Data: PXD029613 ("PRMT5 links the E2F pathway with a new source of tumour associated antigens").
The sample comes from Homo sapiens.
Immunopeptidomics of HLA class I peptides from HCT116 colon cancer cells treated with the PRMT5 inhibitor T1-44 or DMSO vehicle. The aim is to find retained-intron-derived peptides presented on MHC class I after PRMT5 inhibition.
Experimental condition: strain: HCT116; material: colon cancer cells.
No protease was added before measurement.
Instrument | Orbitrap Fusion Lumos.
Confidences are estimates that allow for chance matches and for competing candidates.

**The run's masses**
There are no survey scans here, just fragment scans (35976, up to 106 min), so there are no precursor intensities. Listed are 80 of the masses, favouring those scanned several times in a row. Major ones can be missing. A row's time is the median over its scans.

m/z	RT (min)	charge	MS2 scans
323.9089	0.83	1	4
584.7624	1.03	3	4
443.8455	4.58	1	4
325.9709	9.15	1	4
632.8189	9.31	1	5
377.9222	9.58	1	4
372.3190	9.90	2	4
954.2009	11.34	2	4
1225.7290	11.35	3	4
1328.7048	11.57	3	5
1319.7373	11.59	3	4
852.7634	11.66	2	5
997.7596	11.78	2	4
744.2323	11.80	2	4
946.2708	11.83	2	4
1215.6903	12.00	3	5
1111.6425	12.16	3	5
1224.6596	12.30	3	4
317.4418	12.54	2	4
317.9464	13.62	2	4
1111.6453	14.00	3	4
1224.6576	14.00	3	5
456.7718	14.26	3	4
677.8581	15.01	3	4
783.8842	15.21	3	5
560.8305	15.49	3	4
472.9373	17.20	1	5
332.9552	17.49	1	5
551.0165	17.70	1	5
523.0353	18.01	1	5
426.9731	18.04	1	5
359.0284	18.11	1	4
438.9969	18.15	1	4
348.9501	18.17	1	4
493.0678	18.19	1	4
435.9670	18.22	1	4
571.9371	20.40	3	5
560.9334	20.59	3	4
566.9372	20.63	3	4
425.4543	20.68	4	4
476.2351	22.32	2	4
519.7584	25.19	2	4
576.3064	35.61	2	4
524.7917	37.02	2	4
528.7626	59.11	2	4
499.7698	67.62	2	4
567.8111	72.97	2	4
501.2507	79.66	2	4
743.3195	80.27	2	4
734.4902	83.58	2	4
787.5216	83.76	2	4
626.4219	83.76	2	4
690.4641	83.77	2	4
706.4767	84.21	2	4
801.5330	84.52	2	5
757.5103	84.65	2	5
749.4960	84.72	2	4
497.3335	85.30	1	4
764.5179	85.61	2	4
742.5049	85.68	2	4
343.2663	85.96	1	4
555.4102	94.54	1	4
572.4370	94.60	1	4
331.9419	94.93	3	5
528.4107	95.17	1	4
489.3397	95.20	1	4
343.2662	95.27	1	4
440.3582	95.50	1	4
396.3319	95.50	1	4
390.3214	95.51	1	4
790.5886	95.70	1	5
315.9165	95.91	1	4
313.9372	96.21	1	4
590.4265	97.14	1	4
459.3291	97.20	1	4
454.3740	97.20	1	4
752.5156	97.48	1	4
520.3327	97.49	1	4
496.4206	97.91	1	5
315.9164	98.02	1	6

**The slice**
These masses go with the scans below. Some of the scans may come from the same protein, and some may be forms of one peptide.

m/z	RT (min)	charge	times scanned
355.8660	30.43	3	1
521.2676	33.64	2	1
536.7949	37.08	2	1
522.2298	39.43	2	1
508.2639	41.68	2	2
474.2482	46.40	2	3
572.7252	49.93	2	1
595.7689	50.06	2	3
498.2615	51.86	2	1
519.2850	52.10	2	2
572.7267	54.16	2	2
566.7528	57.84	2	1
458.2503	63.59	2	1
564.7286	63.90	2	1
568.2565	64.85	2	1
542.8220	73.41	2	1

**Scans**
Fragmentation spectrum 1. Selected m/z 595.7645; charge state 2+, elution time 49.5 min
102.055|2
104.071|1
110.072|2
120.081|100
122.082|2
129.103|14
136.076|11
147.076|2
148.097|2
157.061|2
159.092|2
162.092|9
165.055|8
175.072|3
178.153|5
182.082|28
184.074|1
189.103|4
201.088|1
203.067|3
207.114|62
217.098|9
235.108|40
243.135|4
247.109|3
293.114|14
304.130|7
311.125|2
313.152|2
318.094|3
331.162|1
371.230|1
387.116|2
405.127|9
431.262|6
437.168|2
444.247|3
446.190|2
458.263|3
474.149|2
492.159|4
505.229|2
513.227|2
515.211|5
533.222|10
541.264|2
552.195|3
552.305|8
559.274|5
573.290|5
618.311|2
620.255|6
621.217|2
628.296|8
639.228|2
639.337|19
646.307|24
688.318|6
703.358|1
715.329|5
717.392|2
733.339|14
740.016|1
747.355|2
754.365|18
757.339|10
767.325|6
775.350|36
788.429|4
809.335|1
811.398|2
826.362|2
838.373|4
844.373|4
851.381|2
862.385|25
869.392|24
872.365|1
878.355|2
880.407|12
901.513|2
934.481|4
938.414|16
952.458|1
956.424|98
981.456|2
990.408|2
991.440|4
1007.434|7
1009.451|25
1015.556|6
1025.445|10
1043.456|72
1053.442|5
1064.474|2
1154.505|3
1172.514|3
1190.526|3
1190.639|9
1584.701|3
Identified fragments:
182.082,y1
311.125,y2
552.305,y4
639.337,y5
754.365,y6
869.392,y7
956.424,y8
1043.456,y9
235.108,b2
437.168,b4
552.195,b5
639.228,b6
767.325,b7
880.407,b8
1009.451,b9
505.229,b9++
293.114,y2-H2O
851.381,y7-H2O
938.414,y8-H2O
1025.445,y9-H2O
513.227,y9-H2O++
217.098,b2-H2O
304.130,b3-H2O
621.217,b6-H2O
991.440,b9-H2O
207.114,a2
981.456,a9
1190.526,p
147.076,int. SS-CO
157.061,int. SS-H2O
175.072,int. SS
203.067,int. SD
243.135,int. LE
313.152,int. DSK-H2O
318.094,int. SDD
331.162,int. DSK
371.230,int. KLE
405.127,int. SSDD
444.247,int. DSKL
446.190,int. DDSK
458.263,int. SKLE
102.055,Imm-E
120.081,Imm-F
136.076,Imm-Y
Call: FSSDDSKLEY (prob. 99%)
From: Arf-GAP with coiled-coil, ANK repeat and PH domain-containing protein 2 (ACAP2, Q15057)

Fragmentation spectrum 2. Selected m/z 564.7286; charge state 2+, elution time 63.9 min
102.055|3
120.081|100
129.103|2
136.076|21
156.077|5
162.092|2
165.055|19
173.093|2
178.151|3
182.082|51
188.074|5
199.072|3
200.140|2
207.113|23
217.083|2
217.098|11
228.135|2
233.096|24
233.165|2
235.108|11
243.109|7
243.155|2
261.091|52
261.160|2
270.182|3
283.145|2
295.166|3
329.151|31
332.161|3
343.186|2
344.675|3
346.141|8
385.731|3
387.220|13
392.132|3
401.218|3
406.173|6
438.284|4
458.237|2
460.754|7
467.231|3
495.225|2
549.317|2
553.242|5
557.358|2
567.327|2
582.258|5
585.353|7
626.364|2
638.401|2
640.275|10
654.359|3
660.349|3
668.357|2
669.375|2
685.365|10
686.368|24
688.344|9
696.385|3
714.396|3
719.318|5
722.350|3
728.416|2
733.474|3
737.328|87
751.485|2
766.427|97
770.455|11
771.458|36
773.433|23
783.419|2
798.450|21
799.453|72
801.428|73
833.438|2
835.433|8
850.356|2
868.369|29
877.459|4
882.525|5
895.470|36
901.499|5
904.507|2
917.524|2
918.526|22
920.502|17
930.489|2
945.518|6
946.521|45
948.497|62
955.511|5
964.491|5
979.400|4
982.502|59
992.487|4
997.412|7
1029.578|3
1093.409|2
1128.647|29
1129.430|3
Identified fragments:
156.077,y1
243.109,y2
406.173,y3
553.242,y4
640.275,y5
737.328,y6
868.369,y7
997.412,y8
261.091,b2
392.132,b3
719.318,y6-H2O
850.356,y7-H2O
979.400,y8-H2O
233.096,a2
332.161,int. PSF
495.225,int. PSFY
582.258,int. PSFYS
102.055,Imm-E
120.081,Imm-F
136.076,Imm-Y
Call: MEMPSFYSH (prob. 99%)
From: Double-stranded RNA-specific adenosine deaminase (ADAR, P55265)
Looks chimeric with: ATERINLFY [z=2] - b2 173.093, y1 182.082, y2 329.151, b4 458.237, b6 685.365, b7 798.450, b8 945.518

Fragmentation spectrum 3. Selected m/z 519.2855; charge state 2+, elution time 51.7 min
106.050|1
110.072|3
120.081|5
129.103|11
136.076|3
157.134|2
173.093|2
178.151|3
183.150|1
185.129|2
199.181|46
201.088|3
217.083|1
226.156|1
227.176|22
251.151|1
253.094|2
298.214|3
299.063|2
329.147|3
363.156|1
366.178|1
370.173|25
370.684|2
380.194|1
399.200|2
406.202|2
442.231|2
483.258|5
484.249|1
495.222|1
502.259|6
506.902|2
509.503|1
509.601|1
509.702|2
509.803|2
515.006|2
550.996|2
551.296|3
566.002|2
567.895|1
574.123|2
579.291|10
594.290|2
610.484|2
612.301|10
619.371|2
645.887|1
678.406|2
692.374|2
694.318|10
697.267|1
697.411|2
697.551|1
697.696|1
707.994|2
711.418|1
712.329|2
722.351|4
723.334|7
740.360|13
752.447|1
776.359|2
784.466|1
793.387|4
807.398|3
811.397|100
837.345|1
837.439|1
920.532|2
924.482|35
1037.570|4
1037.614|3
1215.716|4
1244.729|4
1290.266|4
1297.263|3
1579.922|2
Identified fragments:
370.173,y3
483.258,y4
612.301,y5
740.360,y6
370.684,y6++
811.397,y7
406.202,y7++
924.482,y8
227.176,b2
298.214,b3
594.290,y5-H2O
722.351,y6-H2O
723.334,y6-NH3
793.387,y7-H2O
199.181,a2
1037.570,p
157.134,int. LA-CO
185.129,int. LA
251.151,int. IH
253.094,int. HD
329.147,int. AQE
366.178,int. IHD
380.194,int. EIH
442.231,int. LAQE
495.222,int. EIHD
110.072,Imm-H
Call: ILAQEIHDV (prob. 99%)
From: Centrosomal protein of 170 kDa protein B (CEP170B, Q9Y4F5)

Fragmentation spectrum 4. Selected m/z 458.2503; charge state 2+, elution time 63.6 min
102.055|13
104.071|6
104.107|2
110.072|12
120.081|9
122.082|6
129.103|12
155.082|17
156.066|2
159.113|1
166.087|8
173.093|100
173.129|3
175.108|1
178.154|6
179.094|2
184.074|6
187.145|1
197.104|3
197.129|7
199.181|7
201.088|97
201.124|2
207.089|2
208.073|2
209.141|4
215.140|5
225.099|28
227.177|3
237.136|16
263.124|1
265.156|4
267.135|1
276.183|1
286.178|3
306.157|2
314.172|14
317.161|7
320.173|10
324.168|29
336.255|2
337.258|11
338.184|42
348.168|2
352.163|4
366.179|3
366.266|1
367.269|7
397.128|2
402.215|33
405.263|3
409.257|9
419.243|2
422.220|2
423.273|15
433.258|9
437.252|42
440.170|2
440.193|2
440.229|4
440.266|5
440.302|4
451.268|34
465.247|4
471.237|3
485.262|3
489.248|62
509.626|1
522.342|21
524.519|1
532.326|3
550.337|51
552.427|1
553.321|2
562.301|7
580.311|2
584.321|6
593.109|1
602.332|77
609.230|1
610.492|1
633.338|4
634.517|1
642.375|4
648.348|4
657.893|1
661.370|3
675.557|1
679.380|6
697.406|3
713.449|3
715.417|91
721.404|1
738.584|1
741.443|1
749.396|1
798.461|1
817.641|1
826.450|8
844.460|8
Identified fragments:
166.087,y1
265.156,y2
402.215,y3
489.248,y4
602.332,y5
715.417,y6
844.460,y7
201.088,b2
314.172,b3
471.237,y4-H2O
584.321,y5-H2O
697.406,y6-H2O
826.450,y7-H2O
633.338,b6-H2O
173.093,a2
286.178,a3
173.129,int. LS-CO
197.104,int. SH-CO
199.181,int. IL-CO
201.124,int. LS
207.089,int. SH-H2O
209.141,int. HV-CO
225.099,int. SH
227.177,int. IL
237.136,int. HV
306.157,int. SHV-H2O
320.173,int. LSH-H2O
324.168,int. SHV
338.184,int. LSH
437.252,int. LSHV
451.268,int. ILSH
102.055,Imm-E
110.072,Imm-H
120.081,Imm-F
Call: AEILSHVF (prob. 70%); AEILSHFV (prob. 30%)
The evidence is split between these peptides.
From: Caspase-10 (CASP10, Q92851), if the peptide is right

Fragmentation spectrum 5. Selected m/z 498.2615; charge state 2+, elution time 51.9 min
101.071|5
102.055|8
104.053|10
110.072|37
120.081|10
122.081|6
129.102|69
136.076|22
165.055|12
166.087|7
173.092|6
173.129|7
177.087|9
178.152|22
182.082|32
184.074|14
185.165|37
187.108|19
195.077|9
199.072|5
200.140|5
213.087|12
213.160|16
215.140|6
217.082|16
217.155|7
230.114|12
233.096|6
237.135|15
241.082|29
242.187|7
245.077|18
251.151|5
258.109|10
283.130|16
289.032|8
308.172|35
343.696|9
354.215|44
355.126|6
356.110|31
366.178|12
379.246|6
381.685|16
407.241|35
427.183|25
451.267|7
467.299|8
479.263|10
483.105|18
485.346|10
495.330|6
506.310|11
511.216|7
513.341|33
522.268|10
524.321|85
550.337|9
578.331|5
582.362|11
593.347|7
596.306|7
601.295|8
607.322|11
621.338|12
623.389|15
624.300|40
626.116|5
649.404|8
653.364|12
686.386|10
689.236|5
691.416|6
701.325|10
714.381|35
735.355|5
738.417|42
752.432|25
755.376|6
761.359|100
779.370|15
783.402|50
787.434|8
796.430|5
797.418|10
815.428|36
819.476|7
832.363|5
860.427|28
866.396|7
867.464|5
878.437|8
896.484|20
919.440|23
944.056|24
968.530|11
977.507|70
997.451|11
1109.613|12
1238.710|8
Identified fragments:
217.155,y2
354.215,y3
467.299,y4
524.321,y5
623.389,y6
738.417,y7
867.464,y8
258.109,b2
779.370,b7
878.437,b8
241.082,b2-NH3
355.126,b3-H2O
356.110,b3-NH3
511.216,b5-H2O
624.300,b6-H2O
761.359,b7-H2O
860.427,b8-H2O
101.071,a1
230.114,a2
308.172,int. GIH
407.241,int. VGIH
102.055,Imm-E
110.072,Imm-H
Call: QEDVGIHVV (prob. 99%)
From: Regulator of nonsense transcripts 2 (UPF2, Q9HAU5)

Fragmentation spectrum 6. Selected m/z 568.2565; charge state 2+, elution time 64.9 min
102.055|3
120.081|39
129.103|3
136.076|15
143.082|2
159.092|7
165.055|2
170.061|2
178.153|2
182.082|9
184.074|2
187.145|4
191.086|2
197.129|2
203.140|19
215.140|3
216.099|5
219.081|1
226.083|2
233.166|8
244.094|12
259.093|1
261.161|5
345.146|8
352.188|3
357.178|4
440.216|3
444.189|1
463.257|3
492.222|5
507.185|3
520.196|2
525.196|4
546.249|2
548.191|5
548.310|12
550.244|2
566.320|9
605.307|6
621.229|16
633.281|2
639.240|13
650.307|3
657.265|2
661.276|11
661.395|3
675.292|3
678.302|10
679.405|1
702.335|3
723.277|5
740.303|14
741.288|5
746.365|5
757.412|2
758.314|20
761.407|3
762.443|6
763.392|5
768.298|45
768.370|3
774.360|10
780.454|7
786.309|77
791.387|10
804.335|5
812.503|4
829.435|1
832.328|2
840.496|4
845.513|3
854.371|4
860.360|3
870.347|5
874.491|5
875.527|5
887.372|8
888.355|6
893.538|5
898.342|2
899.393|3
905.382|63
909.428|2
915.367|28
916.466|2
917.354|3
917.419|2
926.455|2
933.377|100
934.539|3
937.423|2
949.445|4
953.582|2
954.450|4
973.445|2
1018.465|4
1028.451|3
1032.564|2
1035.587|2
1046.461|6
Identified fragments:
203.140,y2
259.093,b2
525.196,b4
639.240,b5
786.309,b6
933.377,b7
1046.461,b8
507.185,b4-H2O
621.229,b5-H2O
768.298,b6-H2O
915.367,b7-H2O
1028.451,b8-H2O
102.055,a1
758.314,a6
905.382,a7
1018.465,a8
233.166,int. FL-CO
261.161,int. FL
546.249,int. HNFF
120.081,Imm-F
Call: EEEHNFFLA (prob. 99%)
From: Nibrin (NBN, O60934)

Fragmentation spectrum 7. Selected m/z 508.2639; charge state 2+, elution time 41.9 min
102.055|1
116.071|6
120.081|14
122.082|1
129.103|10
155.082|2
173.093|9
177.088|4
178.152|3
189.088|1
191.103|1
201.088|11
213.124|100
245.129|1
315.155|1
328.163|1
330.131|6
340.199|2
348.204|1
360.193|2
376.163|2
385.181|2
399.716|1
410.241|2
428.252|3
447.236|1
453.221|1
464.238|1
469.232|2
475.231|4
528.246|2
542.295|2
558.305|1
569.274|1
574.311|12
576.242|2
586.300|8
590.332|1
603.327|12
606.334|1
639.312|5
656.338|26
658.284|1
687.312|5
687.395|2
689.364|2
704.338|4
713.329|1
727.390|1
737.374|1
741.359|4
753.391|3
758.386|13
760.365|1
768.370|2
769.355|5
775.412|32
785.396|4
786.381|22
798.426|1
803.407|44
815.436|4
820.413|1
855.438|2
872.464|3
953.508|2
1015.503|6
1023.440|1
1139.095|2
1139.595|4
Identified fragments:
116.071,y1
213.124,y2
360.193,y3
815.436,y7
201.088,b2
428.252,b4
542.295,b5
656.338,b6
803.407,b7
399.716,y7-NH3++
464.238,y8-NH3++
410.241,b4-H2O
639.312,b6-NH3
785.396,b7-H2O
786.381,b7-NH3
173.093,a2
775.412,a7
245.129,int. FP
328.163,int. VNN
376.163,int. NNF
475.231,int. VNNF
102.055,Imm-E
120.081,Imm-F
Call: AEKVNNFPP (prob. 99%)
From: Secretory carrier-associated membrane protein 5 (SCAMP5, Q8TAC9)
Looks chimeric with: AEELPHIHA [z=2] - b3 330.131, y3 340.199, y5 574.311, y6 687.395

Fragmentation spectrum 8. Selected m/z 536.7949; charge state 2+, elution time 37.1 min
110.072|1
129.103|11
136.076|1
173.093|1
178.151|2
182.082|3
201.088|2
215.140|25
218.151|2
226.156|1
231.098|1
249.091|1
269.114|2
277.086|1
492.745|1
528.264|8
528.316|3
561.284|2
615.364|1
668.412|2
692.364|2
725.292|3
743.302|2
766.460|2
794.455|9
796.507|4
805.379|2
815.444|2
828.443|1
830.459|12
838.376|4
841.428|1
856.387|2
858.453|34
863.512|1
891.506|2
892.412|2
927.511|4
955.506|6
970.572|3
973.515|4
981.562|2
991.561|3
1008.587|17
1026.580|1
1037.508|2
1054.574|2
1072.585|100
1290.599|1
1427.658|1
Identified fragments:
215.140,y2
668.412,y6
796.507,y7
277.086,b2
561.284,b4
858.453,b7
955.506,b8
794.455,b7-CH4SO
841.428,b7-NH3
891.506,b8-CH4SO
249.091,a2
830.459,a7
927.511,a8
1072.585,p
Call: M[Oxidation]EKRPSLPV (prob. 99%)
From: Uncharacterized protein KIAA0040 (KIAA0040, Q15053)

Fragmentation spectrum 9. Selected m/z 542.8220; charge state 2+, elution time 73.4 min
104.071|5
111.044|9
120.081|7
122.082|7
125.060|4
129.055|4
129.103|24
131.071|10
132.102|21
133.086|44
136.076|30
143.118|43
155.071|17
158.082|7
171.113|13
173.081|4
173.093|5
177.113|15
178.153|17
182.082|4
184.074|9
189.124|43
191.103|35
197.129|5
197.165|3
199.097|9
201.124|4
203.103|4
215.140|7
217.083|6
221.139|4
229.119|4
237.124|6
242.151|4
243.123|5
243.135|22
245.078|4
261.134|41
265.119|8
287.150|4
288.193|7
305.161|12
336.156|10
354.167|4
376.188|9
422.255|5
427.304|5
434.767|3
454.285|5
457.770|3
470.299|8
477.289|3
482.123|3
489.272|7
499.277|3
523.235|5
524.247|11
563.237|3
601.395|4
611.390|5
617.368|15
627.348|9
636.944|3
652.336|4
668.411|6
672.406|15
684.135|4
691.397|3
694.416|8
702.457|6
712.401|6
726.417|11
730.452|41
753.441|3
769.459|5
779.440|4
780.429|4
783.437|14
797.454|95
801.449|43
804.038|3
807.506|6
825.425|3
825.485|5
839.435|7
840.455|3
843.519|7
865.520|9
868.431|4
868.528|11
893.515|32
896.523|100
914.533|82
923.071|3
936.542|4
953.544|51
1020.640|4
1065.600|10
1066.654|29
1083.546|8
Identified fragments:
132.102,y1
189.124,y2
288.193,y3
672.406,y6
801.449,y7
914.533,y8
457.770,y8++
171.113,b2
668.411,b6
797.454,b7
896.523,b8
953.544,b9
783.437,y7-H2O
779.440,b7-H2O
780.429,b7-NH3
143.118,a2
769.459,a7
868.528,a8
201.124,int. VE-CO
215.140,int. LE-CO
229.119,int. VE
243.135,int. LE
Call: GLLERVEVGL (prob. 99%)
From: Pre-mRNA-splicing factor ATP-dependent RNA helicase DHX16 (DHX16, O60231)
Looks chimeric with: KIIDFIYTA [z=2] - y2 191.103, y3 354.167, b4 470.299, b5 617.368, b6 730.452, b7 893.515

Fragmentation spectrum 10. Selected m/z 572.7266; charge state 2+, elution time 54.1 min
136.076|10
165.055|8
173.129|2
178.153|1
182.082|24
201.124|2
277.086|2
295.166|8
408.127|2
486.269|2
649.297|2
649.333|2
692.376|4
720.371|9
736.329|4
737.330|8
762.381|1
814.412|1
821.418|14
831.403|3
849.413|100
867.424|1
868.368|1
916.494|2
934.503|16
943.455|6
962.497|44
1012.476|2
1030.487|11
Relative to scan 2, this peptide measures about 16.00 Da heavier. Shared peaks include scan 2's y6 and y7. Shifted by that mass: scan 2's b2 to 277.086, b3 to 408.127.
Identified fragments:
737.330,y6
868.368,y7
277.086,b2
408.127,b3
136.076,Imm-Y
Call: M[Oxidation]EMPSFYSH (prob. 90%)
From: Double-stranded RNA-specific adenosine deaminase (ADAR, P55265)
Looks chimeric with: LSERYAELY [z=2] - y1 182.082, b2 201.124, y2 295.166, b4 486.269, b5 649.333, b6 720.371, y6 814.412, b7 849.413, y7 943.455, b8 962.497, y8 1030.487

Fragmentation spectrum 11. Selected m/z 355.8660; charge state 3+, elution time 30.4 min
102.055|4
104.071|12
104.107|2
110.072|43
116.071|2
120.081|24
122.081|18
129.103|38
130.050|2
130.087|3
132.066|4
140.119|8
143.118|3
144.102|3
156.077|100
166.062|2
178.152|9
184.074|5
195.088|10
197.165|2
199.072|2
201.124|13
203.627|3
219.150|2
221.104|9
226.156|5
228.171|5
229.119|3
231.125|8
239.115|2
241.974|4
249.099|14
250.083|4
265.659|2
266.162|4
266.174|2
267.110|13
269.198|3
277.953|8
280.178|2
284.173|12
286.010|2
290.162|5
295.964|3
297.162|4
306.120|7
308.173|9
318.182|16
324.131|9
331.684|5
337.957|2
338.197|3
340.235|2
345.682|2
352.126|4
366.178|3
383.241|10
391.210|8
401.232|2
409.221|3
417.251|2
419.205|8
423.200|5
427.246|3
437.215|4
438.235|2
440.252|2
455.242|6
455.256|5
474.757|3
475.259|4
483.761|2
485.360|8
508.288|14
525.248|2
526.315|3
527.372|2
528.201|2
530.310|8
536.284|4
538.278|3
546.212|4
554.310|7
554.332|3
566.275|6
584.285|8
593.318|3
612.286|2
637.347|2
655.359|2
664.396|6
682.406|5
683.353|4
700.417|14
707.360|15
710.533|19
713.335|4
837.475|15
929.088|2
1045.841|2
Identified fragments:
156.077,y1
284.173,y2
383.241,y3
530.310,y4
265.659,y4++
700.417,y6
837.475,y7
483.761,y8++
229.119,b2
366.178,b3
423.200,b4
536.284,b5
683.353,b6
266.162,y2-H2O
474.757,y8-H2O++
201.124,a2
508.288,a5
655.359,a6
306.120,int. EHG-H2O
308.173,int. HGL
318.182,int. GLF
324.131,int. EHG
417.251,int. GLFV
437.215,int. EHGL
455.242,int. HGLF
102.055,Imm-E
110.072,Imm-H
120.081,Imm-F
Call: VEHGLFVKH (prob. 99%)
From: Ubiquitin carboxyl-terminal hydrolase 4 (USP4, Q13107)

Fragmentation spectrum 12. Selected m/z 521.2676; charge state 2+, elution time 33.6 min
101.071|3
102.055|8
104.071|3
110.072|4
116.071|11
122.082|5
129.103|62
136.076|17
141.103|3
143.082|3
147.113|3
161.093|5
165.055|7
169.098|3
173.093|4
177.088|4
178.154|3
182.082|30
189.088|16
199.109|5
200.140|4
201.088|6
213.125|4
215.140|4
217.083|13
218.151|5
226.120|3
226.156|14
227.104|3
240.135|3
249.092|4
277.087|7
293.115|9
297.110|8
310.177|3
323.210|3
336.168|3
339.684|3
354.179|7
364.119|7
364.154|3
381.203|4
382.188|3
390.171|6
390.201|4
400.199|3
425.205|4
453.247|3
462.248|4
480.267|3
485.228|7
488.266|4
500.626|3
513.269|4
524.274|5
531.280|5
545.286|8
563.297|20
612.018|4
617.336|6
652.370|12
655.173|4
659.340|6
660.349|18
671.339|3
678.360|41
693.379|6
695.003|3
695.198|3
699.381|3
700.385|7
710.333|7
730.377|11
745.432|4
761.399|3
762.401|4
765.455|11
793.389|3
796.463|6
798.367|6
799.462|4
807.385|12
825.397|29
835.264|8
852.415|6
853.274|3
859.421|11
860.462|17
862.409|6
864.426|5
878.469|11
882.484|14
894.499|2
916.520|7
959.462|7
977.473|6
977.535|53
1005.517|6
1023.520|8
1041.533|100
Identified fragments:
182.082,y1
297.110,y2
425.205,y3
524.274,y4
652.370,y5
765.455,y6
894.499,y7
277.087,b2
390.171,b3
617.336,b5
745.432,b6
860.462,b7
796.463,b7-CH4SO
249.092,a2
1041.533,p
102.055,Imm-E
136.076,Imm-Y
Call: M[Oxidation]EIKVKDY (prob. 99%)
From: StAR-related lipid transfer protein 7, mitochondrial (STARD7, Q9NQZ5)

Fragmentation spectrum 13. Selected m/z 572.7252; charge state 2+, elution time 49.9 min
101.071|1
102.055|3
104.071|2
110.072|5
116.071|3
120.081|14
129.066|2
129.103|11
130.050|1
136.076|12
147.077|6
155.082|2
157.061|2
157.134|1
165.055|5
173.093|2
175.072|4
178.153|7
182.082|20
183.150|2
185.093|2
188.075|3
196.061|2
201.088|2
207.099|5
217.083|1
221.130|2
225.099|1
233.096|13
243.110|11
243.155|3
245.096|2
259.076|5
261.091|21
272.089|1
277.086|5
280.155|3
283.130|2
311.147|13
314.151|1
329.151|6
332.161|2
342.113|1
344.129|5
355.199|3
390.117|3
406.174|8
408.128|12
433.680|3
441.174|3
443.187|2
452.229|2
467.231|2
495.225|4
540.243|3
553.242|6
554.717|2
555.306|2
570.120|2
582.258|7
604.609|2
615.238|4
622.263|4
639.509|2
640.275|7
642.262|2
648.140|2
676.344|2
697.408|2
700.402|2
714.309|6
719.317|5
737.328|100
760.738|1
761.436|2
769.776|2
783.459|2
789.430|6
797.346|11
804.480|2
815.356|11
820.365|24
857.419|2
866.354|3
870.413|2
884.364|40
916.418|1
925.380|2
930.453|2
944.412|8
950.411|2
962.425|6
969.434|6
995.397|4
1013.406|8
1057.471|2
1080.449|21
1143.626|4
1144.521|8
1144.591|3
Relative to scan 2, the neutral mass is about 15.99 Da heavier. Shared peaks include scan 2's b2, y2, y3, y4, y5 and y6. Shifted by that mass: that scan's b3 to 408.128, y7 to 884.364, y8 to 1013.406.
Identified fragments:
243.110,y2
406.174,y3
553.242,y4
640.275,y5
737.328,y6
884.364,y7
1013.406,y8
261.091,b2
408.128,b3
225.099,y2-H2O
622.263,y5-H2O
719.317,y6-H2O
820.365,y7-CH4SO
866.354,y7-H2O
433.680,y7-H2O++
995.397,y8-H2O
344.129,b3-CH4SO
390.117,b3-H2O
925.380,b8-CH4SO
233.096,a2
185.093,int. PS
245.096,int. M[Oxidation]P
259.076,int. EM[Oxidation]-H2O
277.086,int. EM[Oxidation]
314.151,int. PSF-H2O
332.161,int. PSF
495.225,int. PSFY
582.258,int. PSFYS
102.055,Imm-E
110.072,Imm-H
120.081,Imm-F
136.076,Imm-Y
Call: MEM[Oxidation]PSFYSH (prob. 99%)
From: Double-stranded RNA-specific adenosine deaminase (ADAR, P55265)
Looks chimeric with: SSDSTHVTFY [z=2] - b2 175.072, y1 182.082, y2 329.151, b6 615.238, b7 714.309, b8 815.356, b9 962.425, y8 969.434

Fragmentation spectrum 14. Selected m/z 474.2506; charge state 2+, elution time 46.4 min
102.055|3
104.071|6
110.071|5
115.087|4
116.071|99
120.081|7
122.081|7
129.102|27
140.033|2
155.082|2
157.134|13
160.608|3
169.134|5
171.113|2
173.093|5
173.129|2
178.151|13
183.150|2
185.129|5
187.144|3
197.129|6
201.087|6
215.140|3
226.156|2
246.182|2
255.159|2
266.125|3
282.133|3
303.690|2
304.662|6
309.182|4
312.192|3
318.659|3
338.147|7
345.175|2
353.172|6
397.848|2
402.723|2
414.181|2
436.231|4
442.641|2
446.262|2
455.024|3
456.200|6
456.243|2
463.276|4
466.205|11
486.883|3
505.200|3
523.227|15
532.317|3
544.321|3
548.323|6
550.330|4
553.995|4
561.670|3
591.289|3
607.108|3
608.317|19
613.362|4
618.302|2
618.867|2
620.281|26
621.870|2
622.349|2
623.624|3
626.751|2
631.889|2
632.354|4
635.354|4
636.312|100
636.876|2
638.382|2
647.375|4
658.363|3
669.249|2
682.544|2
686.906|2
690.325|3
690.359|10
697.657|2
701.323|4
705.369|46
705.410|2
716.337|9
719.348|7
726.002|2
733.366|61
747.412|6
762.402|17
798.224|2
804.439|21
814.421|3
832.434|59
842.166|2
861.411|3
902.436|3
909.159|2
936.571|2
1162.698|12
Identified fragments:
116.071,y1
215.140,y2
312.192,y3
747.412,y7
201.087,b2
338.147,b3
466.205,b4
523.227,b5
636.312,b6
318.659,b6++
733.366,b7
832.434,b8
197.129,y2-H2O
618.302,b6-H2O
716.337,b7-NH3
814.421,b8-H2O
173.093,a2
608.317,a6
705.369,a7
804.439,a8
171.113,int. GL
266.125,int. HQ
436.231,int. HQGL
102.055,Imm-E
110.071,Imm-H
Call: AEHQGLPVP (prob. 99%)
From: Centrosomal protein of 170 kDa protein B (CEP170B, Q9Y4F5)

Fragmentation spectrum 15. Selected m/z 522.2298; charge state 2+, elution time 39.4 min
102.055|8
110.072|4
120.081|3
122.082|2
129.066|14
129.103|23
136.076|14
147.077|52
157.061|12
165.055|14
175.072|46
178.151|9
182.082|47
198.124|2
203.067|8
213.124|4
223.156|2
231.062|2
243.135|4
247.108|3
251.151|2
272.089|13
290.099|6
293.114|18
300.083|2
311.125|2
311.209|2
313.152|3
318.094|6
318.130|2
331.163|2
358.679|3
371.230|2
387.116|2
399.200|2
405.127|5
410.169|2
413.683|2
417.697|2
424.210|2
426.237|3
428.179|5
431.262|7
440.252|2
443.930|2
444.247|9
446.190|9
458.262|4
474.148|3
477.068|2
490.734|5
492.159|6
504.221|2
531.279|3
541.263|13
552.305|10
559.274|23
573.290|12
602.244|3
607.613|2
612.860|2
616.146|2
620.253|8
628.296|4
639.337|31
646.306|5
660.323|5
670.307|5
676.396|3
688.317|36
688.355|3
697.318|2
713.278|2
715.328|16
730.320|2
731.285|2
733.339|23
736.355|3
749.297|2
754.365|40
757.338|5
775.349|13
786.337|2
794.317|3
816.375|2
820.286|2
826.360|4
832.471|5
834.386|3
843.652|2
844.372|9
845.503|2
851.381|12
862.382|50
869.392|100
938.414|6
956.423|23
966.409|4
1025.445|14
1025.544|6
Relative to scan 1, this peptide measures about 147.07 Da lighter. The peaks in common include that scan's y1, y2, y4, y5, y6, y7 and y8. Shifted by that mass: that scan's b4 to 290.099 (b3 here), b5 to 405.127 (b4 here), b6 to 492.159 (b5 here), b7 to 620.253 (b6 here), b8 to 733.339 (b7 here).
Identified fragments:
182.082,y1
311.125,y2
424.210,y3
552.305,y4
639.337,y5
754.365,y6
869.392,y7
956.423,y8
175.072,b2
290.099,b3
405.127,b4
492.159,b5
620.253,b6
733.339,b7
862.382,b8
293.114,y2-H2O
736.355,y6-H2O
851.381,y7-H2O
938.414,y8-H2O
157.061,b2-H2O
272.089,b3-H2O
387.116,b4-H2O
474.148,b5-H2O
602.244,b6-H2O
715.328,b7-H2O
844.372,b8-H2O
147.077,a2
834.386,a8
203.067,int. SD
231.062,int. DD
243.135,int. LE
300.083,int. SDD-H2O
313.152,int. DSK-H2O
318.094,int. SDD
331.163,int. DSK
371.230,int. KLE
444.247,int. DSKL
446.190,int. DDSK
458.262,int. SKLE
102.055,Imm-E
136.076,Imm-Y
Call: SSDDSKLEY (prob. 99%)
From: Arf-GAP with coiled-coil, ANK repeat and PH domain-containing protein 2 (ACAP2, Q15057)

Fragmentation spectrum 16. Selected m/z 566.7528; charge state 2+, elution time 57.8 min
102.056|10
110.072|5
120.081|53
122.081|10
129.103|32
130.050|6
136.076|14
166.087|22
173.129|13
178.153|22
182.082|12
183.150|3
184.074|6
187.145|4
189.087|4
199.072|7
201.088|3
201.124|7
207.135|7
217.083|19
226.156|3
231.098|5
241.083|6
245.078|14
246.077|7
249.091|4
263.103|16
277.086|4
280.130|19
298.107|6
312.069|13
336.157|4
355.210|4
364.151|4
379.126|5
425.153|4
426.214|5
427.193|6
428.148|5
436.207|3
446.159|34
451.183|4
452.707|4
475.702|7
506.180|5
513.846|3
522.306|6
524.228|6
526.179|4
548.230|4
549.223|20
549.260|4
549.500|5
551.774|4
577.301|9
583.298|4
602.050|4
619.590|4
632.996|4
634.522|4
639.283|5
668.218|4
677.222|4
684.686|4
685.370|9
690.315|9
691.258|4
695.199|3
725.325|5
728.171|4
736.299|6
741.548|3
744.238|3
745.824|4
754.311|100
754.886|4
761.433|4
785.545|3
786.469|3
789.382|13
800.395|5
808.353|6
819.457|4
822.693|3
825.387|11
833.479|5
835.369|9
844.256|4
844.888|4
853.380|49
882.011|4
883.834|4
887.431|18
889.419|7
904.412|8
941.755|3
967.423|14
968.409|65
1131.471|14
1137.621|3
Identified fragments:
166.087,y1
280.130,y2
277.086,b2
639.283,b5
754.311,b6
853.380,b7
427.193,b7++
967.423,b8
263.103,y2-NH3
690.315,b6-CH4SO
736.299,b6-H2O
789.382,b7-CH4SO
835.369,b7-H2O
475.702,b8-NH3++
249.091,a2
825.387,a7
102.056,Imm-E
120.081,Imm-F
Call: M[Oxidation]EKSFDVNF (prob. 99%)
From: Epidermal retinol dehydrogenase 2 (SDR16C5, Q8N3Y7)

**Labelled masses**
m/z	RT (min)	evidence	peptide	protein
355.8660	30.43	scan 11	VEHGLFVKH	USP4
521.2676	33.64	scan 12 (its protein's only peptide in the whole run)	M[Oxidation]EIKVKDY	STARD7 (rests on one peptide)
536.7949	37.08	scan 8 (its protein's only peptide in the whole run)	M[Oxidation]EKRPSLPV	KIAA0040 (rests on one peptide)
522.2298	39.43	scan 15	SSDDSKLEY	ACAP2
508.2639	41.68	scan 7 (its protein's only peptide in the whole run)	AEKVNNFPP	SCAMP5 (rests on one peptide)
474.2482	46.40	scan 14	AEHQGLPVP	CEP170B
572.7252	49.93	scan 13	MEM[Oxidation]PSFYSH	ADAR
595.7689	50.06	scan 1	FSSDDSKLEY	ACAP2
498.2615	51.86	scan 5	QEDVGIHVV	UPF2
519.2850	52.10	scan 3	ILAQEIHDV	CEP170B
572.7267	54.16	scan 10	M[Oxidation]EMPSFYSH	ADAR
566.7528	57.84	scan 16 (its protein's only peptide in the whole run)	M[Oxidation]EKSFDVNF	SDR16C5 (rests on one peptide)
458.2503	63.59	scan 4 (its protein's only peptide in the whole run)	AEILSHVF (uncertain)	CASP10, if the peptide is right (rests on one peptide)
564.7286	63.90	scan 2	MEMPSFYSH	ADAR
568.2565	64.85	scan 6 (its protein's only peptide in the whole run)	EEEHNFFLA	NBN (rests on one peptide)
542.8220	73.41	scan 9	GLLERVEVGL	DHX16

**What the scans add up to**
- Scans 1 and 15: 2 peptides of Arf-GAP with coiled-coil, ANK repeat and PH domain-containing protein 2 (ACAP2, Q15057). These scans cover residues 250-259 of its 778 residues.
- Scans 3 and 14: 2 peptides of Centrosomal protein of 170 kDa protein B (CEP170B, Q9Y4F5). These scans cover residues 645-653 and 1339-1347 of its 1589 residues.